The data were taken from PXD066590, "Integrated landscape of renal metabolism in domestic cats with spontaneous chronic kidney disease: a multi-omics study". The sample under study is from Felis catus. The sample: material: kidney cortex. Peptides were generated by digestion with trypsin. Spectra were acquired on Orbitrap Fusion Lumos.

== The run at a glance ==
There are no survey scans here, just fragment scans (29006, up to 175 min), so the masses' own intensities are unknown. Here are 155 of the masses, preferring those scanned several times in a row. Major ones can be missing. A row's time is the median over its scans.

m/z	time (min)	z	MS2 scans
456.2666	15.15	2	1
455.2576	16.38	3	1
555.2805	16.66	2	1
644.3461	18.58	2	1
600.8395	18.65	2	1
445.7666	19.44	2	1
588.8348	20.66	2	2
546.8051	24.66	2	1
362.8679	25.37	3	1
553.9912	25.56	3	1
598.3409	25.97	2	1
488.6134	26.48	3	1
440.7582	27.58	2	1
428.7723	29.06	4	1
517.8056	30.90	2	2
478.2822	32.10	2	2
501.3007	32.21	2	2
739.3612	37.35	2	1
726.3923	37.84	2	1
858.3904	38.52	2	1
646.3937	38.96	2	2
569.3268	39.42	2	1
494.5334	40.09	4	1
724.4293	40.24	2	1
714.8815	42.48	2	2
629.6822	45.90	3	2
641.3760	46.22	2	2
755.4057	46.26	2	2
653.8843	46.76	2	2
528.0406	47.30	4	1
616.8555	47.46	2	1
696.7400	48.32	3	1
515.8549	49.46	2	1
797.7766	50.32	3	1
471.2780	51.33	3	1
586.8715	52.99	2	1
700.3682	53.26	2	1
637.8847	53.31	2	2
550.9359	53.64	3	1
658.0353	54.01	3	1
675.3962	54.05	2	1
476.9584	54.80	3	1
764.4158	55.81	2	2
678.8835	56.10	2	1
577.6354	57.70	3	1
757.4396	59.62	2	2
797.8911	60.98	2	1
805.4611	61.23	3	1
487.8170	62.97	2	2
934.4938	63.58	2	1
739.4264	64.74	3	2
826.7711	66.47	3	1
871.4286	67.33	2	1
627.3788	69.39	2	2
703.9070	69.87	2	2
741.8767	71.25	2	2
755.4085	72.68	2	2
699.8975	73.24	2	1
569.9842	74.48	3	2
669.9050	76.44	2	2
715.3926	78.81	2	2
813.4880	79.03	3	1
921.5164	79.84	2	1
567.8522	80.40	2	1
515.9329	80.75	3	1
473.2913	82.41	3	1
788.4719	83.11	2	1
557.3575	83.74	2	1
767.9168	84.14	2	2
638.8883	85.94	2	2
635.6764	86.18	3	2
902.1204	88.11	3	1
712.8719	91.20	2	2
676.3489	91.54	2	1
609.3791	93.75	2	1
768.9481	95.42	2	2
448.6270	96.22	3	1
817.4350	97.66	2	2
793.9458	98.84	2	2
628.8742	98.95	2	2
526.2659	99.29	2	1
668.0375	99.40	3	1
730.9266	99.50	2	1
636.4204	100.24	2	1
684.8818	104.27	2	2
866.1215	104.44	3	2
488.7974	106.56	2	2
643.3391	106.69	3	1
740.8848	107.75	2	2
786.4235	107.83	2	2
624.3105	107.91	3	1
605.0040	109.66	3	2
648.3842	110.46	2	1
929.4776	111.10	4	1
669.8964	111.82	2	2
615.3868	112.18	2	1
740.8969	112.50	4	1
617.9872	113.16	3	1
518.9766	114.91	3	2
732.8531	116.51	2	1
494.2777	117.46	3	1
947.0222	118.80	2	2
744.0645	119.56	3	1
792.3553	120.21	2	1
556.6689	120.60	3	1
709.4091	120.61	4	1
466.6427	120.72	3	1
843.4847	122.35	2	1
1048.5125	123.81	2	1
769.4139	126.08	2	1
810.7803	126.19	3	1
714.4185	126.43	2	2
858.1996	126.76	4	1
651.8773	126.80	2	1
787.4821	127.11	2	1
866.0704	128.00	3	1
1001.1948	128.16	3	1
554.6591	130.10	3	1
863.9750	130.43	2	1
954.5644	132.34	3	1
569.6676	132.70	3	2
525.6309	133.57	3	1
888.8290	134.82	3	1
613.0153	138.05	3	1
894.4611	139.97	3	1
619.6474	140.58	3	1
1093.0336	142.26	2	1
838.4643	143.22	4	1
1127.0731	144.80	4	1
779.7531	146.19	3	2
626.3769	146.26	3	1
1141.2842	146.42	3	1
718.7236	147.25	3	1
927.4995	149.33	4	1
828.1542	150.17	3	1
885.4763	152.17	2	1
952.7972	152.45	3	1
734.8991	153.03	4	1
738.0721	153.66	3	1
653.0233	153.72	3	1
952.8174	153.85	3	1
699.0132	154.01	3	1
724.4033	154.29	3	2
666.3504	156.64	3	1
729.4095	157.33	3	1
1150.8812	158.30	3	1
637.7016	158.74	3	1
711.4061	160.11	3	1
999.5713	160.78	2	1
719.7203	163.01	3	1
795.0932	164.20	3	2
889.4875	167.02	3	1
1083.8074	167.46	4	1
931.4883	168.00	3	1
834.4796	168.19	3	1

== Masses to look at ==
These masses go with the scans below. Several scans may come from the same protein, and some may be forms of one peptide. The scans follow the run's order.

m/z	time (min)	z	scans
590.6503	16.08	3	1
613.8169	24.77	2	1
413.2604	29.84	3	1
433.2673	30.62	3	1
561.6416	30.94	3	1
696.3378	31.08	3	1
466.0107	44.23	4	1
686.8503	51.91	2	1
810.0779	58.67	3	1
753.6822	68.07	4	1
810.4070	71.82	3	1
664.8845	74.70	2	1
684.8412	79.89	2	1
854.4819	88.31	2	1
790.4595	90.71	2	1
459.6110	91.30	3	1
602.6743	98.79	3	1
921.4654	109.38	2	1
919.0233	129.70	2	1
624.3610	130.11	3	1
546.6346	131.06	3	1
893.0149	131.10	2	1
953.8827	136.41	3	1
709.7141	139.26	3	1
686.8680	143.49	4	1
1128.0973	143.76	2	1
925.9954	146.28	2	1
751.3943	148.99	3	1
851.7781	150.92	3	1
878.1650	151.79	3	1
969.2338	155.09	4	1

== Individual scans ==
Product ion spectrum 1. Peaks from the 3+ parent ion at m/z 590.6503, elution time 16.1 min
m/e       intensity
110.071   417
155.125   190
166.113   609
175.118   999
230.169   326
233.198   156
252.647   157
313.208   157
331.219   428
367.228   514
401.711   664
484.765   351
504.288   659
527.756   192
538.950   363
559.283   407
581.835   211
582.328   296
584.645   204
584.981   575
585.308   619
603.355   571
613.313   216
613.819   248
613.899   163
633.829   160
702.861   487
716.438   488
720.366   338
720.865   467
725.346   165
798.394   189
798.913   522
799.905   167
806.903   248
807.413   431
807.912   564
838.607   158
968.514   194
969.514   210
Assigned peaks: {"immonium H": 110.071, "y2++": 166.113, "y1": 175.118, "whole tag": 230.169, "b2++": 252.647, "y2-H2O": 313.208, "y2": 331.219, "b1": 367.228, "y6++": 401.711, "b6++": 484.765, "b2": 504.288, "y8++": 527.756, "prec-H2O+++": 584.645, "b3": 603.355, "b8++": 613.313, "b8++ iso1": 613.819, "y10++": 633.829, "b4": 716.438, "b10++": 720.366, "b10++ iso1": 720.865}
Proposed peptide: (+229.16)-HHVLHDQEVDRR - high, 99%
Protein: oxoglutarate dehydrogenase (succinyl-transferring) (OGDHL, A0ABI7WQU9)

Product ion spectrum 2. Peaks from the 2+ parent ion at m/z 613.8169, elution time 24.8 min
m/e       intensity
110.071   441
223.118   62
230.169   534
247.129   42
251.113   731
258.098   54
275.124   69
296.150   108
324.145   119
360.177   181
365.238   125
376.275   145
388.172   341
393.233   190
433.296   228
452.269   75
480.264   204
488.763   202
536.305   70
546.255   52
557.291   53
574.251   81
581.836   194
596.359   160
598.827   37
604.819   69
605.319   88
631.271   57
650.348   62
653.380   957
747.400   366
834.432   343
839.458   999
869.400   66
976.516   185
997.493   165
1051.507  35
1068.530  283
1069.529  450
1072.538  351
Assigned peaks: {"immonium H": 110.071, "a2": 223.118, "whole tag": 230.169, "internal-HH-CO": 247.129, "b2": 251.113, "internal-HH": 275.124, "internal-HW-CO": 296.150, "internal-HW": 324.145, "a3": 360.177, "y1": 376.275, "b3": 388.172, "y2": 433.296, "y6++": 488.763, "a4": 546.255, "y7++": 557.291, "b4": 574.251, "y3": 596.359, "b5": 631.271, "y4": 653.380, "y5": 839.458, "y6": 976.516}
Proposed peptide: (+42.01)-AHHWGYGK(+229.16) - high, 99%
Protein: Carbonic anhydrase (CA2, A0ABI7XXV4)

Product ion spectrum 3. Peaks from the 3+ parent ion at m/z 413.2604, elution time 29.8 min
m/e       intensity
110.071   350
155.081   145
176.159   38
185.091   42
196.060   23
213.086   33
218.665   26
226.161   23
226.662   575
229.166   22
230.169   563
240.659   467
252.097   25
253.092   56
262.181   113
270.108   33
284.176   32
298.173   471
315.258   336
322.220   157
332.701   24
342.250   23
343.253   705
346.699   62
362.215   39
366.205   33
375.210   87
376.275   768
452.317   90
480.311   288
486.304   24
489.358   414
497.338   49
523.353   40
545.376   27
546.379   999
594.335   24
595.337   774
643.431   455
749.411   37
Assigned peaks: {"immonium H": 110.071, "internal-PG": 155.081, "internal-DP-CO": 185.091, "internal-DP": 213.086, "whole tag": 230.169, "b2++": 240.659, "internal-HD": 253.092, "internal-DPG": 270.108, "b3++": 298.173, "a1": 315.258, "y4++": 322.220, "b1": 343.253, "b4++": 346.699, "b5-H2O++": 366.205, "b5++": 375.210, "y1": 376.275, "a2": 452.317, "b2": 480.311, "y2": 489.358, "y3": 546.379, "b3": 595.337, "y4": 643.431, "b5": 749.411}
Proposed peptide: (+229.16)-IHDPGLK(+229.16) - high, 99%
Protein: Carbonic anhydrase (CA2, A0ABI7XXV4)

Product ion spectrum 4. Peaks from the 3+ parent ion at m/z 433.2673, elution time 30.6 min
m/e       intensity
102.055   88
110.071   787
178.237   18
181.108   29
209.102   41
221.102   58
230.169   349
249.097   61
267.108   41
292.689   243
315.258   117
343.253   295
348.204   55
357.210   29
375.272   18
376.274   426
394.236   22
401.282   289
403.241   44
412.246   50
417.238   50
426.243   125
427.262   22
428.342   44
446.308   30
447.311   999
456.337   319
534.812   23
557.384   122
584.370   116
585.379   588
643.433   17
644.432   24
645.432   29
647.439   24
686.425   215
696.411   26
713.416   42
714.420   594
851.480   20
Assigned peaks: {"immonium E": 102.055, "immonium H": 110.071, "internal-HA-CO": 181.108, "internal-HA": 209.102, "whole tag": 230.169, "internal-EH-H2O": 249.097, "internal-EH": 267.108, "y3++": 292.689, "a1": 315.258, "b1": 343.253, "y4-H2O++": 348.204, "y4++": 357.210, "y1": 376.274, "b5-H2O++": 417.238, "b5++": 426.243, "prec-H2O+++": 427.262, "a2": 428.342, "y2": 447.311, "b2": 456.337, "a3": 557.384, "y3": 584.370, "b3": 585.379, "a4": 686.425, "b4-H2O": 696.411, "y4": 713.416, "b4": 714.420, "b5": 851.480}
Proposed peptide: (+229.16)-LLEEHAK(+229.16) - high, 99%
Protein: B-cell receptor-associated protein (BCAP31, A0ABI7VTQ7)

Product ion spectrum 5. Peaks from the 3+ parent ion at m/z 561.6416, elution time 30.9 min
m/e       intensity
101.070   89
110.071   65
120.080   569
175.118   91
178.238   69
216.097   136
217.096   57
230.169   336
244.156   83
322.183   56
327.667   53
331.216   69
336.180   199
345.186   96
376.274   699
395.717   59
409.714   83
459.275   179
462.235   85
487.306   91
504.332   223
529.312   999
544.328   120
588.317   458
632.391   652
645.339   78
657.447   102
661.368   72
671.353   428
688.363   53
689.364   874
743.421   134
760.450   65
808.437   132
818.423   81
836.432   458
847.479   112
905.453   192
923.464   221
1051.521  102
Assigned peaks: {"immonium Q": 101.070, "immonium F": 120.080, "internal-SQ": 216.097, "whole tag": 230.169, "y2-NH3++": 244.156, "b1": 331.216, "y1": 376.274, "b2": 459.275, "y2-NH3": 487.306, "y2": 504.332, "y3-NH3": 544.328, "b3": 588.317, "y4": 632.391, "a4": 661.368, "b4-H2O": 671.353, "b4": 689.364, "y5-NH3": 743.421, "y5": 760.450, "a5": 808.437, "b5-H2O": 818.423, "b5": 836.432, "y6": 847.479, "b6-H2O": 905.453, "b6": 923.464, "b7": 1051.521}
Proposed peptide: (+229.16)-TQETFSQAGQK(+229.16) - high, 99%
Protein: TPD52 like 2 (TPD52L2, A0ABI7WT49)

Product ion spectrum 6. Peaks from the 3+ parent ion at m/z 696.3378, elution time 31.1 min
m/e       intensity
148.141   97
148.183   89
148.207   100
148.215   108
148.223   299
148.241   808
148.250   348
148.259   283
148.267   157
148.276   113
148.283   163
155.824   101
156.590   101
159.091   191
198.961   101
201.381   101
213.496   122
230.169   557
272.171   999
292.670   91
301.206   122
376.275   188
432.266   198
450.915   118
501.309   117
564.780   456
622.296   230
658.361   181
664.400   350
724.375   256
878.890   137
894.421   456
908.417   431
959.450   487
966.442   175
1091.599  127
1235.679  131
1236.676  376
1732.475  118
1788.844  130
Assigned peaks: {"immonium W": 159.091, "whole tag": 230.169, "y2": 272.171, "b2": 432.266, "y9++": 564.780, "y10++": 622.296, "b4": 658.361, "y6-NH3": 724.375, "y15++": 878.890, "b14++": 908.417, "b7": 959.450}
Proposed peptide: (+229.16)-TTPEADDWSNPSREPR - fairly high, 90%
Protein: Protein-serine/threonine kinase (PDK3, A0ABI7YB08)

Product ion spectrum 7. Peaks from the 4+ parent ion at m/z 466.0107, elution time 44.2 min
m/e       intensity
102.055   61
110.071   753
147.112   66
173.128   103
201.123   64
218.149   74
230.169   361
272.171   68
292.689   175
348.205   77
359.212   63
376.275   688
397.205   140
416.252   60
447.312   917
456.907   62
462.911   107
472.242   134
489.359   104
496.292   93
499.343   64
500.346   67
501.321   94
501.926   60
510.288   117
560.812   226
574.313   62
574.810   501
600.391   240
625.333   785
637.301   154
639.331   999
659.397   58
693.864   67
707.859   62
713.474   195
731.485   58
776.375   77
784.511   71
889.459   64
Compared with scan 4, this peptide measures about 563.23 Da heavier. Recurring here: that scan's y1, y2 and y3++. Moved by the same mass, divided by the ion's charge: that scan's b5++ to 707.859 (b9++ here).
Assigned peaks: {"immonium E": 102.055, "immonium H": 110.071, "whole tag": 230.169, "y3++": 292.689, "y4-H2O++": 348.205, "b1": 359.212, "y1": 376.275, "b4++": 397.205, "y2": 447.312, "b9+++": 472.242, "b6++": 510.288, "b7++": 574.810, "b3": 637.301, "b8++": 639.331, "b9++": 707.859, "b4-NH3": 776.375, "b5-NH3": 889.459}
Proposed peptide: (+229.16)-EYDRLLEEHAK(+229.16) - high, 99%
Protein: B-cell receptor-associated protein (BCAP31, A0ABI7VTQ7)

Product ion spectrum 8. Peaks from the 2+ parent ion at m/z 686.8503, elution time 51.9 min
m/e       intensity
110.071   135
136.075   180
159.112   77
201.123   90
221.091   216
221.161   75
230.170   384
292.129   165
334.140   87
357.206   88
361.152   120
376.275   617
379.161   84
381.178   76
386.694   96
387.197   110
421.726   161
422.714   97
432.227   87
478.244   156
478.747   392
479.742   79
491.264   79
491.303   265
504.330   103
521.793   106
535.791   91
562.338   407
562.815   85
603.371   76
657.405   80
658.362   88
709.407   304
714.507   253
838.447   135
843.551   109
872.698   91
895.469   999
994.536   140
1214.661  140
Assigned peaks: {"immonium Y": 136.075, "b2": 221.091, "whole tag": 230.170, "b3": 292.129, "internal-GEF": 334.140, "b4-H2O": 361.152, "y1": 376.275, "b4": 379.161, "y2": 491.303, "y3": 562.338, "y4": 709.407, "y5": 838.447, "y6": 895.469, "y7": 994.536}
Proposed peptide: YGASVGEFADK(+229.16) - high, 99%
Protein: ATP synthase subunit b (ATP5PB, A0ABI7Z181)

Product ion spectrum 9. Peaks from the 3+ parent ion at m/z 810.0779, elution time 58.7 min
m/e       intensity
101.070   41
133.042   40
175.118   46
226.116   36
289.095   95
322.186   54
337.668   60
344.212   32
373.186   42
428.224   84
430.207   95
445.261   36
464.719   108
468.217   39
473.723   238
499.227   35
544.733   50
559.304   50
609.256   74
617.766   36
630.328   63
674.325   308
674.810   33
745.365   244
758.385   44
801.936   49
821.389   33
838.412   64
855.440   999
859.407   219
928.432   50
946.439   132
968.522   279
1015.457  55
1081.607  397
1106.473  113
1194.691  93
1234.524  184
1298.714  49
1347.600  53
Assigned peaks: {"immonium Q": 101.070, "immonium C(cam)": 133.042, "y1": 175.118, "internal-PQ": 226.116, "internal-C(+57.02)Q": 289.095, "b1": 344.212, "y7++": 428.224, "b2": 445.261, "internal-PQNQ": 468.217, "b3": 559.304, "y5": 630.328, "b4": 674.325, "b5": 745.365, "y6": 758.385, "y7-NH3": 838.412, "y7": 855.440, "b6": 859.407, "b7-H2O": 928.432, "b7": 946.439, "y8": 968.522, "y9": 1081.607, "b8": 1106.473, "y10": 1194.691, "b9": 1234.524, "b10": 1347.600}
Proposed peptide: (+229.16)-NTNDANSC(+57.02)QIIIPQNQVNR - high, 99%
Protein: Rab GDP dissociation inhibitor (GDI2, A0ABI7Y7N5)

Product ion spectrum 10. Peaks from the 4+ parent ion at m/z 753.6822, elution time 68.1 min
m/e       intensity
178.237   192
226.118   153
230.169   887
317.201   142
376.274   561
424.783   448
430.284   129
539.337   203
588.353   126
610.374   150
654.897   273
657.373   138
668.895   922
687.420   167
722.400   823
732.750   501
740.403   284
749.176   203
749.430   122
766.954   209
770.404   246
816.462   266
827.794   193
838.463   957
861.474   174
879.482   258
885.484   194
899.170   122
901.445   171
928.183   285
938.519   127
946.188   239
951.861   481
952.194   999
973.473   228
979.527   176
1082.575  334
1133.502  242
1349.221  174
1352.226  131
Assigned peaks: {"whole tag": 230.169, "b1": 317.201, "y1": 376.274, "y3++": 424.783, "b2": 430.284, "b4": 588.353, "b8++": 668.895, "b5": 687.420, "y14+++": 732.750, "y10++": 740.403, "prec-H2O++++": 749.176, "prec-H2O++++ iso1": 749.430, "b10++": 766.954, "b6": 816.462, "y17+++": 827.794, "y12++": 838.463, "y18+++": 861.474, "b19+++": 879.482, "y19+++": 899.170, "b7": 979.527, "b17++": 1082.575}
Proposed peptide: (+229.16)-SLTGVEYK(+229.16)PVSATGAEDK(+229.16)DK(+229.16) - high, 99%
Protein: Glutamate--tRNA ligase (EPRS1, A0ABI7W2Q3)

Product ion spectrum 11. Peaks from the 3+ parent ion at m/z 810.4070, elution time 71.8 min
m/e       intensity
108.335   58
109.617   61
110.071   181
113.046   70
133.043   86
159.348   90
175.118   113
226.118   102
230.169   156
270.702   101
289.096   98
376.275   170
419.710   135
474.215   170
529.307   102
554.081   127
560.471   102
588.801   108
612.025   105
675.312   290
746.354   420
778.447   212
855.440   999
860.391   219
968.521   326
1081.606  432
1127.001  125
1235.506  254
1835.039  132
Assigned peaks: {"immonium C(cam)": 133.043, "y1": 175.118, "internal-PQ": 226.118, "whole tag": 230.169, "internal-C(+57.02)Q": 289.096, "y7-NH3++": 419.710, "b4": 675.312, "b5": 746.354, "y7": 855.440, "b6": 860.391, "y8": 968.521, "y9": 1081.606, "b9": 1235.506}
Proposed peptide: (+229.16)-NTN(+0.98)DANSC(+57.02)QIIIPQNQVNR - low, 45% / (+229.16)-N(+0.98)TNDANSC(+57.02)QIIIPQNQVNR - low, 40%
Protein: Rab GDP dissociation inhibitor (GDI2, A0ABI7Y7N5)

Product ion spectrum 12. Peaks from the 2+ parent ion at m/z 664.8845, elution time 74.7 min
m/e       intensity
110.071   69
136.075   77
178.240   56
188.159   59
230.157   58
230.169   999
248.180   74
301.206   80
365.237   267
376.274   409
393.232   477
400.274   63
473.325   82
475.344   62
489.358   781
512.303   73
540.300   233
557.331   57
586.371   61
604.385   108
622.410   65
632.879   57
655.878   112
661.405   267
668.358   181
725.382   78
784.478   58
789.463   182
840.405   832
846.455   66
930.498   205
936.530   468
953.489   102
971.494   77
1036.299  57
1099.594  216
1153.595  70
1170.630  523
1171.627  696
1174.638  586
Assigned peaks: {"immonium Y": 136.075, "whole tag": 230.169, "a1": 365.237, "y1": 376.274, "b1": 393.232, "y2": 489.358, "a2": 512.303, "b2": 540.300, "y3-H2O": 586.371, "y3": 604.385, "prec-H2O++": 655.878, "y4": 661.405, "b3": 668.358, "b4": 725.382, "y5": 789.463, "b5": 840.405, "y6": 936.530, "b6": 953.489}
Proposed peptide: (+229.16)-YFQGDLK(+229.16) - high, 99%
Protein: Protein-serine/threonine kinase (PDK3, A0ABI7YB08)

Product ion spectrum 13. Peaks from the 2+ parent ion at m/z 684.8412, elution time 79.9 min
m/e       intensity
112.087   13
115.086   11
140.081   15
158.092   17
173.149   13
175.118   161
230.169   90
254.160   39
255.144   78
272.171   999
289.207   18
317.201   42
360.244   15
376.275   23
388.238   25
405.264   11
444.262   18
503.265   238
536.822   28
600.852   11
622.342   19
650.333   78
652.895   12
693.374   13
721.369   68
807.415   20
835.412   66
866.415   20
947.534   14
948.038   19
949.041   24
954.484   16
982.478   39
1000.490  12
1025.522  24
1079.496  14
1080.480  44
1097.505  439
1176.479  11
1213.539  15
Assigned peaks: {"immonium R-NH3": 112.087, "y1-NH3": 158.092, "y1": 175.118, "whole tag": 230.169, "y2-H2O": 254.160, "y2-NH3": 255.144, "y2": 272.171, "a1": 289.207, "b1": 317.201, "a2": 360.244, "b2": 388.238, "b3": 503.265, "a4": 622.342, "b4": 650.333, "a5": 693.374, "b5": 721.369, "a6": 807.415, "b6": 835.412, "y7": 866.415, "a7": 954.484, "b7": 982.478, "b8-H2O": 1079.496, "b8-NH3": 1080.480, "b8": 1097.505}
Proposed peptide: (+229.16)-SADFANFDPR - high, 99%
Protein: Carbonic anhydrase (CA2, A0ABI7XXV4)

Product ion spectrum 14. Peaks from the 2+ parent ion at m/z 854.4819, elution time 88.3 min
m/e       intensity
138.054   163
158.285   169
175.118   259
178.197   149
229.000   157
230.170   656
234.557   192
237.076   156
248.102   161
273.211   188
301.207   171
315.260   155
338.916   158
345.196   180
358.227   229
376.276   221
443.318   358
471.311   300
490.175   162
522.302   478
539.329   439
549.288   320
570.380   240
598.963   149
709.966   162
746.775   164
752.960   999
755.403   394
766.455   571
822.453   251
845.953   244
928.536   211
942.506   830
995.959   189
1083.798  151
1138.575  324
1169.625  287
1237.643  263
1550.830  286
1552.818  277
Assigned peaks: {"y1": 175.118, "whole tag": 230.170, "a1": 273.211, "b1": 301.207, "b2": 358.227, "a3": 443.318, "b3": 471.311, "y5-NH3": 522.302, "y5": 539.329, "b4": 570.380, "y7": 766.455, "b7": 942.506, "y10": 1138.575, "b9": 1169.625, "y11": 1237.643}
Proposed peptide: (+229.16)-AGIVQEDVQPPGLR - high, 99%
Protein: Small integral membrane protein 20 (ATP5MC3, A0ABI7WCZ3)

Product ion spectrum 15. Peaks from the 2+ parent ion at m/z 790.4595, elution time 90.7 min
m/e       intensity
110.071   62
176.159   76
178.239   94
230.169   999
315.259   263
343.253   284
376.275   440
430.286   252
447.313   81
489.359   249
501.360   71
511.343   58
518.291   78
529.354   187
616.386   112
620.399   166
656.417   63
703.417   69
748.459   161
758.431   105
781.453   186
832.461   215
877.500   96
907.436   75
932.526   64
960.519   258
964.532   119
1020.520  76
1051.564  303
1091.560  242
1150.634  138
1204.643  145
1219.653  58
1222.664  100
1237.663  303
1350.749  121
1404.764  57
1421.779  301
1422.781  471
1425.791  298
Assigned peaks: {"whole tag": 230.169, "a1": 315.259, "b1": 343.253, "y1": 376.275, "b2": 430.286, "y2": 489.359, "a3": 501.360, "b3-H2O": 511.343, "b3": 529.354, "b4": 616.386, "y3": 620.399, "b5": 703.417, "y4": 748.459, "prec-H2O++": 781.453, "b6": 832.461, "y5": 877.500, "a7": 932.526, "b7": 960.519, "y6": 964.532, "y7": 1051.564, "b8": 1091.560, "y8": 1150.634, "b9": 1204.643, "y9-H2O": 1219.653, "y9": 1237.663}
Proposed peptide: (+229.16)-ISVSSEQMLK(+229.16) - high, 99%
Protein: Carbonic anhydrase (CA2, A0ABI7XXV4)

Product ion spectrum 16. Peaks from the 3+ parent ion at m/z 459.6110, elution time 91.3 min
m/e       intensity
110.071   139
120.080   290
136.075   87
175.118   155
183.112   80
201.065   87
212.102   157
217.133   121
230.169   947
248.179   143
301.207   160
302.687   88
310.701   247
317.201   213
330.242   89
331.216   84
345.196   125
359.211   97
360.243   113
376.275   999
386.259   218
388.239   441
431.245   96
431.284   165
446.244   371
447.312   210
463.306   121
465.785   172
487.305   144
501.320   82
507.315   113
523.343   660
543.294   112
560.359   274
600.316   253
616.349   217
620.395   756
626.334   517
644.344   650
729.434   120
Assigned peaks: {"immonium F": 120.080, "whole tag": 230.169, "y3++": 310.701, "b1": 317.201, "y1": 376.275, "b2": 446.244, "y2": 523.343, "b3": 543.294, "a4": 616.349, "y3": 620.395, "b4-H2O": 626.334, "b4": 644.344}
Proposed peptide: (+229.16)-SEPTIPFK(+229.16) - high, 99%
Protein: Glutamate--tRNA ligase (EPRS1, A0ABI7W2Q3)

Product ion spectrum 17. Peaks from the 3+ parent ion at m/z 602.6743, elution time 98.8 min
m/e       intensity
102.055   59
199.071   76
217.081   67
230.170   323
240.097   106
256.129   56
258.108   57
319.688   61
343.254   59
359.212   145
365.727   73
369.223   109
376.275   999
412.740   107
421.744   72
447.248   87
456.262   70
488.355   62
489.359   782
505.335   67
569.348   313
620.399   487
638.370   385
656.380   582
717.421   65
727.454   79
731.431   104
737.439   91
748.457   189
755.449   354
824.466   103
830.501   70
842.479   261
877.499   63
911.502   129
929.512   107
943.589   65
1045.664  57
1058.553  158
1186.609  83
Compared with scan 15, this peptide measures about 226.10 Da heavier. Recurring here: scan 15's y1, y2, y3, y4 and y5. Shifted by that mass: that scan's b1 to 569.348 (b3 here), b2 to 656.380 (b4 here), b3 to 755.449 (b5 here), b4 to 842.479 (b6 here), b5 to 929.512 (b7 here).
Assigned peaks: {"immonium E": 102.055, "internal-SE-H2O": 199.071, "internal-SE": 217.081, "whole tag": 230.170, "internal-EQ-H2O": 240.097, "internal-EQ": 258.108, "b1": 359.212, "y1": 376.275, "b2": 456.262, "y2": 489.359, "b3": 569.348, "y3": 620.399, "b4-H2O": 638.370, "b4": 656.380, "a5": 727.454, "y4-NH3": 731.431, "b5-H2O": 737.439, "y4": 748.457, "b5": 755.449, "b6-H2O": 824.466, "b6": 842.479, "y5": 877.499, "b7-H2O": 911.502, "b7": 929.512, "b8": 1058.553, "b9": 1186.609}
Proposed peptide: (+229.16)-EPISVSSEQMLK(+229.16) - high, 99%
Protein: Carbonic anhydrase (CA2, A0ABI7XXV4)

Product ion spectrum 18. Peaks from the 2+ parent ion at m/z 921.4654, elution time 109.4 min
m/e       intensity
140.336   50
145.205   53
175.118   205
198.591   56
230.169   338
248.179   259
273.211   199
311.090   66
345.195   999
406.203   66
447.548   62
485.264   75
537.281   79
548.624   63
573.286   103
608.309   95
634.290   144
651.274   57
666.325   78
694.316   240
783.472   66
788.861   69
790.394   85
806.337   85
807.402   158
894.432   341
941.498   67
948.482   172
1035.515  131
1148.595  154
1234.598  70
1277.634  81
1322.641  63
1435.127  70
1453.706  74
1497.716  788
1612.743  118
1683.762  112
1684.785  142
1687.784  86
Assigned peaks: {"y1": 175.118, "whole tag": 230.169, "b1": 345.195, "y3-NH3": 406.203, "y4": 537.281, "y5": 608.309, "a4": 666.325, "b4": 694.316, "b5": 807.402, "b6": 894.432, "y9": 948.482, "y10": 1035.515, "y11": 1148.595, "b10": 1234.598, "y12": 1277.634, "y14": 1497.716}
Proposed peptide: (+229.16)-N(+0.98)GYELSPTAAANFTR - high, 99%
Protein: Proteasome subunit beta (PSMB2, A0A2D0UJY9)

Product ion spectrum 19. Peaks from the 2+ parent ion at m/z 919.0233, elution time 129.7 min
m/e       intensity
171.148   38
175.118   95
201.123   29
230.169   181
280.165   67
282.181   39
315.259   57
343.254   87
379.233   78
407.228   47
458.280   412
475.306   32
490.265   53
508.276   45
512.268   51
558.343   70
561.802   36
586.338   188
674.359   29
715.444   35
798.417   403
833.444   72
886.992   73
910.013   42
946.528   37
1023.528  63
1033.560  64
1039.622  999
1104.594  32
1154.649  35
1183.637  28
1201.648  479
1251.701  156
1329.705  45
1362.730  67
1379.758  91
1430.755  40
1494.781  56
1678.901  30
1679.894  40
Assigned peaks: {"y1": 175.118, "whole tag": 230.169, "a1": 315.259, "b1": 343.254, "b2": 458.280, "a3": 558.343, "b3": 586.338, "y7": 715.444, "b5": 798.417, "prec-H2O++": 910.013, "b8": 1023.528, "y11": 1039.622, "b9-H2O": 1104.594, "y12": 1154.649, "y13": 1251.701, "y14-NH3": 1362.730, "y14": 1379.758, "y15": 1494.781}
Proposed peptide: (+229.16)-LDQPDPGAVATAAILR - high, 99%
Protein: Triokinase/FMN cyclase (TKFC, A0ABI8ABE6)

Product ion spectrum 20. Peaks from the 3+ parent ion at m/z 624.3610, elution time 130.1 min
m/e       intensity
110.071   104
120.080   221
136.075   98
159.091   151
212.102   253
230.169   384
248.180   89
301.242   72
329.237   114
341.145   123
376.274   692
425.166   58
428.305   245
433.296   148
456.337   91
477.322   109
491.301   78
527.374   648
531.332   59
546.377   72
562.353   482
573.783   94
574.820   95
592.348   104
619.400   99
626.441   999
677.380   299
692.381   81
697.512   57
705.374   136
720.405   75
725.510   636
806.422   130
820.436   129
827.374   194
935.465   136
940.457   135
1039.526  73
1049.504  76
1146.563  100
Assigned peaks: {"immonium W": 159.091, "internal-PN": 212.102, "whole tag": 230.169, "a1": 301.242, "b1": 329.237, "internal-PNE": 341.145, "y1": 376.274, "b2": 428.305, "b3": 527.374, "y2": 562.353, "y7++": 573.783, "b4": 626.441, "y3": 677.380, "a5": 697.512, "b5": 725.510, "y4": 806.422, "y5": 935.465, "y6": 1049.504, "y7": 1146.563}
Proposed peptide: (+229.16)-VVVVVPNEEDWK(+229.16) - high, 99%
Protein: Uncharacterized protein (HNRNPUL2, A0ABI7YLJ9)

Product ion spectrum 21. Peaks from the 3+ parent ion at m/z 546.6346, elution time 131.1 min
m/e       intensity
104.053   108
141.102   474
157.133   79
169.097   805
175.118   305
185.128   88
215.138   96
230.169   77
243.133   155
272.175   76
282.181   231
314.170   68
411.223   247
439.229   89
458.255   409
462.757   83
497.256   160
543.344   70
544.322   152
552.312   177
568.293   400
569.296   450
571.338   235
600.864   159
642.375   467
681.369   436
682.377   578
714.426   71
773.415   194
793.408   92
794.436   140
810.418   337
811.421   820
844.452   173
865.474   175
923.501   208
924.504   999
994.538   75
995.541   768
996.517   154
Assigned peaks: {"immonium M": 104.053, "y1": 175.118, "whole tag": 230.169, "internal-ALE": 314.170, "y3": 439.229, "b2": 458.255, "a3": 543.344, "y4": 552.312, "b3": 571.338, "b4": 642.375, "b5": 773.415, "y6": 794.436, "b6": 844.452, "y7": 865.474, "y8": 996.517}
Proposed peptide: (+229.16)-NNIAMALELTYR - high, 99%
Protein: ATP synthase subunit b (ATP5PB, A0ABI7Z181)

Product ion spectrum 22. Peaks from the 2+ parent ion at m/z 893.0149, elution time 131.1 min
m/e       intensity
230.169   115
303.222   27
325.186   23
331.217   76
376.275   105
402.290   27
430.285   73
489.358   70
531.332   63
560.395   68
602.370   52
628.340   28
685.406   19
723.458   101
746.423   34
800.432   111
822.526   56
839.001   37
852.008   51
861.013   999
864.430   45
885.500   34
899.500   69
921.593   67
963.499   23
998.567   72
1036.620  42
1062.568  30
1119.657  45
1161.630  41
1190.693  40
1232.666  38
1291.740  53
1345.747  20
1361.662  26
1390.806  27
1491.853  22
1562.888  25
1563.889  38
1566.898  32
Assigned peaks: {"whole tag": 230.169, "a1": 303.222, "b1": 331.217, "y1": 376.275, "a2": 402.290, "b2": 430.285, "b3": 531.332, "prec-CH4SO++": 861.013, "y6-CH4SO": 1190.693, "y7-CH4SO": 1291.740, "b8-CH4SO": 1345.747, "y8-CH4SO": 1390.806}
Proposed peptide: (+229.16)-TVTQM(+15.99)MK(+229.16)DK(+229.16) - very low, 20% / (+229.16)-TVTQMM(+15.99)K(+229.16)DK(+229.16) - very low, 20%
Protein: RFX-type winged-helix domain-containing protein (RFX6, A0ABI7X9Q6), if the peptide is right

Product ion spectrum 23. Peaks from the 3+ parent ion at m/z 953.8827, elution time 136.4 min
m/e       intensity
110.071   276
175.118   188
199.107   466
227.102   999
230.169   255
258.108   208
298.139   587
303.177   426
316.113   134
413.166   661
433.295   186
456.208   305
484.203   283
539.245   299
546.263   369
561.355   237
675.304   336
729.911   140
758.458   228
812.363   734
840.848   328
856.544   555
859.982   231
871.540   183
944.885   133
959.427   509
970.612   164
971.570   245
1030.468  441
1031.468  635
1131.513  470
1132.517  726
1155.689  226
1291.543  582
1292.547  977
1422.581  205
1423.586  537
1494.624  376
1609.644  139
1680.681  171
Assigned peaks: {"immonium H": 110.071, "whole tag": 230.169, "y2": 433.295, "y3": 561.355, "b12-H2O++": 729.911, "b5": 758.458, "y6": 856.544, "b14++": 859.982, "b6": 871.540, "b7": 970.612, "y7": 971.570, "b9": 1155.689}
Proposed peptide: (+229.16)-NITLSLVANPSHLEAVDPVVQGK(+229.16) - fairly high, 90%
Protein: oxoglutarate dehydrogenase (succinyl-transferring) (OGDHL, A0ABI7WQU9)

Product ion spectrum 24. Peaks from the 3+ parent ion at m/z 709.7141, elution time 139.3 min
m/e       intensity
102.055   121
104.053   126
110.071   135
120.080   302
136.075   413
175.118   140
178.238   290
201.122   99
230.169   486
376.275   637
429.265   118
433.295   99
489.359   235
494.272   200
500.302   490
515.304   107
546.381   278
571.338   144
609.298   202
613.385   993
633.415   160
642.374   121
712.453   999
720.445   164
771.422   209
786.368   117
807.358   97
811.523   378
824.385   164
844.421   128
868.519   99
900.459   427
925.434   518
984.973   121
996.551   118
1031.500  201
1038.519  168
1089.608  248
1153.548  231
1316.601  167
Assigned peaks: {"immonium F": 120.080, "immonium Y": 136.075, "y1": 175.118, "whole tag": 230.169, "b2": 429.265, "y4": 494.272, "b3": 500.302, "y5": 609.298, "b4": 613.385, "b5": 712.453, "y7-NH3": 807.358, "b6": 811.523, "y7": 824.385, "y8": 925.434, "y9": 1038.519, "b8": 1089.608, "y10": 1153.548, "y11": 1316.601}
Proposed peptide: (+229.16)-QAAIVVYDITNTDTFAR - high, 99%
Protein: RAB5C, member RAS oncogene family (A0ABI7YHM0)

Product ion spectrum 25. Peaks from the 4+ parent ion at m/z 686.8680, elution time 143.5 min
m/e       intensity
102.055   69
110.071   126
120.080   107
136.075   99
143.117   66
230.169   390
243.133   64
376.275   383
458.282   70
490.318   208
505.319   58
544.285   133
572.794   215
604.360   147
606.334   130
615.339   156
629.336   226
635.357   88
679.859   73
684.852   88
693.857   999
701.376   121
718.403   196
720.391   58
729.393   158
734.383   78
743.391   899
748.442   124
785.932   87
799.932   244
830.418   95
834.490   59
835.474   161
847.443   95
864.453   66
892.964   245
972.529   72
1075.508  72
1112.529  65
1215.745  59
Assigned peaks: {"immonium E": 102.055, "immonium H": 110.071, "immonium Y": 136.075, "whole tag": 230.169, "internal-IE": 243.133, "y1": 376.275, "y2": 490.318, "b7++": 544.285, "b8++": 572.794, "y3": 604.360, "b9++": 629.336, "b3": 635.357, "b10-H2O++": 684.852, "b10++": 693.857, "y4-NH3": 701.376, "y4": 718.403, "b11-H2O++": 734.383, "b11++": 743.391, "b4": 748.442, "b12++": 799.932, "y5-NH3": 830.418, "b5": 835.474, "y5": 847.443, "b13++": 864.453, "b14++": 892.964, "b6": 972.529}
Proposed peptide: (+229.16)-ELYLSHN(+0.98)GIEVIEGLENNNK(+229.16) - high, 98%
Protein: Protein phosphatase 1 regulatory subunit 7 (PPP1R7, A0ABI7XGP7)

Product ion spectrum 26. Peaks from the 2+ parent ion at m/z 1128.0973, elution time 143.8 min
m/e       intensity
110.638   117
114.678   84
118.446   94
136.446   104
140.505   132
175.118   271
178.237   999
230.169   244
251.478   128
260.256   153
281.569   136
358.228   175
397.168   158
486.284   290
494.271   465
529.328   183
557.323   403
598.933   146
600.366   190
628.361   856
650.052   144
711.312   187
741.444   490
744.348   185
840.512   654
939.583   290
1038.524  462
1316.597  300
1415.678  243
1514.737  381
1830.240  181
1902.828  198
Compared with scan 24, the neutral mass is about 128.06 Da heavier. The peaks in common include that scan's y1, y4, y9 and y11. Moved by the same mass: that scan's b2 to 557.323 (b4 here), b3 to 628.361 (b5 here), b4 to 741.444 (b6 here), b5 to 840.512 (b7 here), b6 to 939.583 (b8 here).
Assigned peaks: {"y1": 175.118, "whole tag": 230.169, "b2": 358.228, "b3": 486.284, "y4": 494.271, "a4": 529.328, "b4": 557.323, "a5": 600.366, "b5": 628.361, "b6": 741.444, "b7": 840.512, "b8": 939.583, "y9": 1038.524, "y11": 1316.597, "y12": 1415.678, "y13": 1514.737}
Proposed peptide: (+229.16)-GAQAAIVVYDITNTDTFAR - high, 99%
Protein: RAB5C, member RAS oncogene family (A0ABI7YHM0)

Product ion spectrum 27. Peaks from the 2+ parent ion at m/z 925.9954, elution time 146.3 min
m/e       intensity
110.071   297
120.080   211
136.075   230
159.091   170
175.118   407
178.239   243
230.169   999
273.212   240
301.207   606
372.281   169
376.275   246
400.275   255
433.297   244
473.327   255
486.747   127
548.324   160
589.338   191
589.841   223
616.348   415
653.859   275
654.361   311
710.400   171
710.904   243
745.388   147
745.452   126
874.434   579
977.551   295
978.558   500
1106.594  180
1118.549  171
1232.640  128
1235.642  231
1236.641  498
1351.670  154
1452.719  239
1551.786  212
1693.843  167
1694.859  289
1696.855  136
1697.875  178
Assigned peaks: {"immonium F": 120.080, "y1": 175.118, "whole tag": 230.169, "a1": 273.212, "b1": 301.207, "a2": 372.281, "b2": 400.275, "a3": 473.327, "b4": 616.348, "b5": 745.388, "b6": 874.434, "y8": 977.551, "y9": 1106.594, "b8": 1118.549, "y10": 1235.642}
Proposed peptide: (+229.16)-AVTDEEPFLIFANR - high, 99%
Protein: EGF-like domain-containing protein (LRP1, A0ABI7YCZ1)

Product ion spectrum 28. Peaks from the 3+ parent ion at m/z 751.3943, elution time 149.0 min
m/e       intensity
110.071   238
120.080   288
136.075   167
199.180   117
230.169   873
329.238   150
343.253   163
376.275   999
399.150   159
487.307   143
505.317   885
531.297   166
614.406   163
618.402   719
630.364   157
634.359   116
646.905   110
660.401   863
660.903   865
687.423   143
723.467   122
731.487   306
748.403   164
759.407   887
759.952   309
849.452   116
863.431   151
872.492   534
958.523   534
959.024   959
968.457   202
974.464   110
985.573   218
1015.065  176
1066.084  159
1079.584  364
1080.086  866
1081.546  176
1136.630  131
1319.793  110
Assigned peaks: {"immonium F": 120.080, "whole tag": 230.169, "y1": 376.275, "y2-H2O": 487.307, "y2": 505.317, "b3": 531.297, "b4": 630.364, "y3": 634.359, "y4": 748.403, "b5": 759.407, "y5": 863.431, "b6": 872.492, "y6-NH3": 974.464, "b7": 985.573}
Proposed peptide: (+229.16)-DSVVEILFEQDNEEK(+229.16) - high, 99%
Protein: Actin related protein 10 (ACTR10, A0ABI7XXD6)

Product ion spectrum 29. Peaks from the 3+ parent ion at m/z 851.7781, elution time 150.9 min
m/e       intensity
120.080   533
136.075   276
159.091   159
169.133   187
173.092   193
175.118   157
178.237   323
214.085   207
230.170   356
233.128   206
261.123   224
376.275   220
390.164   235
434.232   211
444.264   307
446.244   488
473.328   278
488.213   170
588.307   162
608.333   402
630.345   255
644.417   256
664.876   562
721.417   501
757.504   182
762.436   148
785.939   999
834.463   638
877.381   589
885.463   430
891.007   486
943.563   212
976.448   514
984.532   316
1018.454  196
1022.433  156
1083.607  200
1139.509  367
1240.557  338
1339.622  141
Assigned peaks: {"immonium F": 120.080, "immonium Y": 136.075, "y2-CH4SO": 173.092, "whole tag": 230.170, "internal-PYE": 390.164, "b2": 446.244, "b7++": 608.333, "b8++": 664.876, "b9++": 721.417, "b10++": 785.939, "b11++": 834.463, "b12++": 891.007}
Proposed peptide: (+229.16)-TN(+0.98)GK(+229.16)EPELLEPIPYEFM(+15.99)A - medium, 75%
Protein: 60S ribosomal protein L21 (LOC101092708, A0ABI7Z9L7), if the peptide is right

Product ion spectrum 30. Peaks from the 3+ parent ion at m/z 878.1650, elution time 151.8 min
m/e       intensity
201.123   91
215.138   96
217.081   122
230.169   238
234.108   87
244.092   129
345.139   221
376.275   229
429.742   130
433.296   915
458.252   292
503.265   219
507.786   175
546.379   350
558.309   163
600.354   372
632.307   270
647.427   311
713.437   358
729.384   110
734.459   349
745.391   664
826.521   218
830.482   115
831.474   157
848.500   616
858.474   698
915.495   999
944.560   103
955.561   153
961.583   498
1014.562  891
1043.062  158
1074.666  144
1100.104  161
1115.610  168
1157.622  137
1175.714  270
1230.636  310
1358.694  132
Assigned peaks: {"internal-VT": 201.123, "internal-TI": 215.138, "internal-TD": 217.081, "whole tag": 230.169, "internal-DQ": 244.092, "internal-TDQ": 345.139, "y1": 376.275, "y2": 433.296, "b3": 503.265, "y3": 546.379, "b4": 632.307, "y4": 647.427, "y5": 734.459, "b5": 745.391, "y6-H2O": 830.482, "y6-NH3": 831.474, "y6": 848.500, "b6": 858.474, "b7": 915.495, "y7": 961.583, "b8": 1014.562, "y8": 1074.666, "b9": 1115.610, "y9": 1175.714, "b10": 1230.636, "b11": 1358.694}
Proposed peptide: (+229.16)-GTDELLGVTDQVTIINSTLGK(+229.16) - high, 99%
Protein: Aminotransferase class I/classII large domain-containing protein (GCAT, A0ABI8A3Y7)

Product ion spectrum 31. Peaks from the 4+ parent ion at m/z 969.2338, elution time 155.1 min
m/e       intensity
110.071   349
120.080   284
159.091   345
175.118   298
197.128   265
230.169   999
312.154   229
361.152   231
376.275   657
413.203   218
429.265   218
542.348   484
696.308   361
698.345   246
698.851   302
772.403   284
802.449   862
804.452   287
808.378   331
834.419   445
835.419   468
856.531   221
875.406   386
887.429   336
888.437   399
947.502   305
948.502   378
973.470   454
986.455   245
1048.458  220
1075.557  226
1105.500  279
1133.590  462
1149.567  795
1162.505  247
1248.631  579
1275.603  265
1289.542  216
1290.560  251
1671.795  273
Assigned peaks: {"y1": 175.118, "whole tag": 230.169, "internal-DVP": 312.154, "internal-TDVP": 413.203, "b6": 802.449, "y7": 875.406, "y9": 1105.500, "b9": 1149.567, "b10": 1248.631, "y11": 1275.603, "y15": 1671.795}
Proposed peptide: (+229.16)-GLLSDSMTDVPVDTAVAAQTPAVEGLTEAEEEELR selected as M+1 - low, 60%
Protein: TPD52 like 2 (TPD52L2, A0ABI7WT49), if the peptide is right

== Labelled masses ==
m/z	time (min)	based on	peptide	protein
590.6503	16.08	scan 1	(+229.16)-HHVLHDQEVDRR	OGDHL
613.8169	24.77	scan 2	(+42.01)-AHHWGYGK(+229.16)	CA2
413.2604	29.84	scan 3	(+229.16)-IHDPGLK(+229.16)	CA2
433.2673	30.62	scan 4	(+229.16)-LLEEHAK(+229.16)	BCAP31
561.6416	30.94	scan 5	(+229.16)-TQETFSQAGQK(+229.16)	TPD52L2
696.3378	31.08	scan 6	(+229.16)-TTPEADDWSNPSREPR	PDK3
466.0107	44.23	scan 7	(+229.16)-EYDRLLEEHAK(+229.16)	BCAP31
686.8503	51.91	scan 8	YGASVGEFADK(+229.16)	ATP5PB
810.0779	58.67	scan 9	(+229.16)-NTNDANSC(+57.02)QIIIPQNQVNR	GDI2
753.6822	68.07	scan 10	(+229.16)-SLTGVEYK(+229.16)PVSATGAEDK(+229.16)DK(+229.16)	EPRS1
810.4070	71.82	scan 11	(+229.16)-NTN(+0.98)DANSC(+57.02)QIIIPQNQVNR (site uncertain)	GDI2
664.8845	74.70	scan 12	(+229.16)-YFQGDLK(+229.16)	PDK3
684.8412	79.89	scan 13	(+229.16)-SADFANFDPR	CA2
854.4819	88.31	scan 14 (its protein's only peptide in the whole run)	(+229.16)-AGIVQEDVQPPGLR	ATP5MC3 (rests on one peptide)
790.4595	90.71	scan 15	(+229.16)-ISVSSEQMLK(+229.16)	CA2
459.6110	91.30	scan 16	(+229.16)-SEPTIPFK(+229.16)	EPRS1
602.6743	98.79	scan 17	(+229.16)-EPISVSSEQMLK(+229.16)	CA2
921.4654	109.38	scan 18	(+229.16)-N(+0.98)GYELSPTAAANFTR	PSMB2
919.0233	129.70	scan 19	(+229.16)-LDQPDPGAVATAAILR	TKFC
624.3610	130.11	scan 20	(+229.16)-VVVVVPNEEDWK(+229.16)	HNRNPUL2
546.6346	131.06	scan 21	(+229.16)-NNIAMALELTYR	ATP5PB
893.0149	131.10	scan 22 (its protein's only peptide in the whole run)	(+229.16)-TVTQM(+15.99)MK(+229.16)DK(+229.16) (only a guess)	RFX6, if the peptide is right (rests on one peptide)
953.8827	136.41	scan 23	(+229.16)-NITLSLVANPSHLEAVDPVVQGK(+229.16)	OGDHL
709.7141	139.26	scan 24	(+229.16)-QAAIVVYDITNTDTFAR	RAB5C, member RAS oncogene family (A0ABI7YHM0)
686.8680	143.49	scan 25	(+229.16)-ELYLSHN(+0.98)GIEVIEGLENNNK(+229.16)	PPP1R7
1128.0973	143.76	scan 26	(+229.16)-GAQAAIVVYDITNTDTFAR	RAB5C, member RAS oncogene family (A0ABI7YHM0)
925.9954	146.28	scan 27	(+229.16)-AVTDEEPFLIFANR	LRP1
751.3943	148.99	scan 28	(+229.16)-DSVVEILFEQDNEEK(+229.16)	ACTR10
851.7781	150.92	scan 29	(+229.16)-TN(+0.98)GK(+229.16)EPELLEPIPYEFM(+15.99)A (uncertain)	60S ribosomal protein L21 (A0ABI7Z9L7), if the peptide is right
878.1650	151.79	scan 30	(+229.16)-GTDELLGVTDQVTIINSTLGK(+229.16)	GCAT
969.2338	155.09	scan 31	(+229.16)-GLLSDSMTDVPVDTAVAAQTPAVEGLTEAEEEELR selected as M+1 (uncertain)	TPD52L2, if the peptide is right

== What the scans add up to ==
- Scans 1 and 23: 2 peptides of oxoglutarate dehydrogenase (succinyl-transferring) (OGDHL, A0ABI7WQU9). These scans cover residues 348-370 and 670-681 of its 1006 residues.
- Scans 2, 3, 13, 15 and 17: 5 peptides of Carbonic anhydrase (CA2, A0ABI7XXV4). These scans cover residues 2-9, 39-45, 172-181 and 213-224 of its 260 residues.
- Scans 4 and 7: 2 peptides of B-cell receptor-associated protein (BCAP31, A0ABI7VTQ7). These scans cover residues 339-349 of its 363 residues.
- Scans 6 and 12: 2 peptides of Protein-serine/threonine kinase (PDK3, A0ABI7YB08). These scans cover residues 337-343 and 382-397 of its 415 residues.
- Scans 8 and 21: 2 peptides of ATP synthase subunit b (ATP5PB, A0ABI7Z181). These scans cover residues 146-156 and 202-213 of its 286 residues.
- Scans 10 and 16: 2 peptides of Glutamate--tRNA ligase (EPRS1, A0ABI7W2Q3). These scans cover residues 733-740 and 950-969 of its 1576 residues.
- Scans 24 and 26: 2 peptides of RAB5C, member RAS oncogene family (A0ABI7YHM0). These scans cover residues 93-111 of its 204 residues.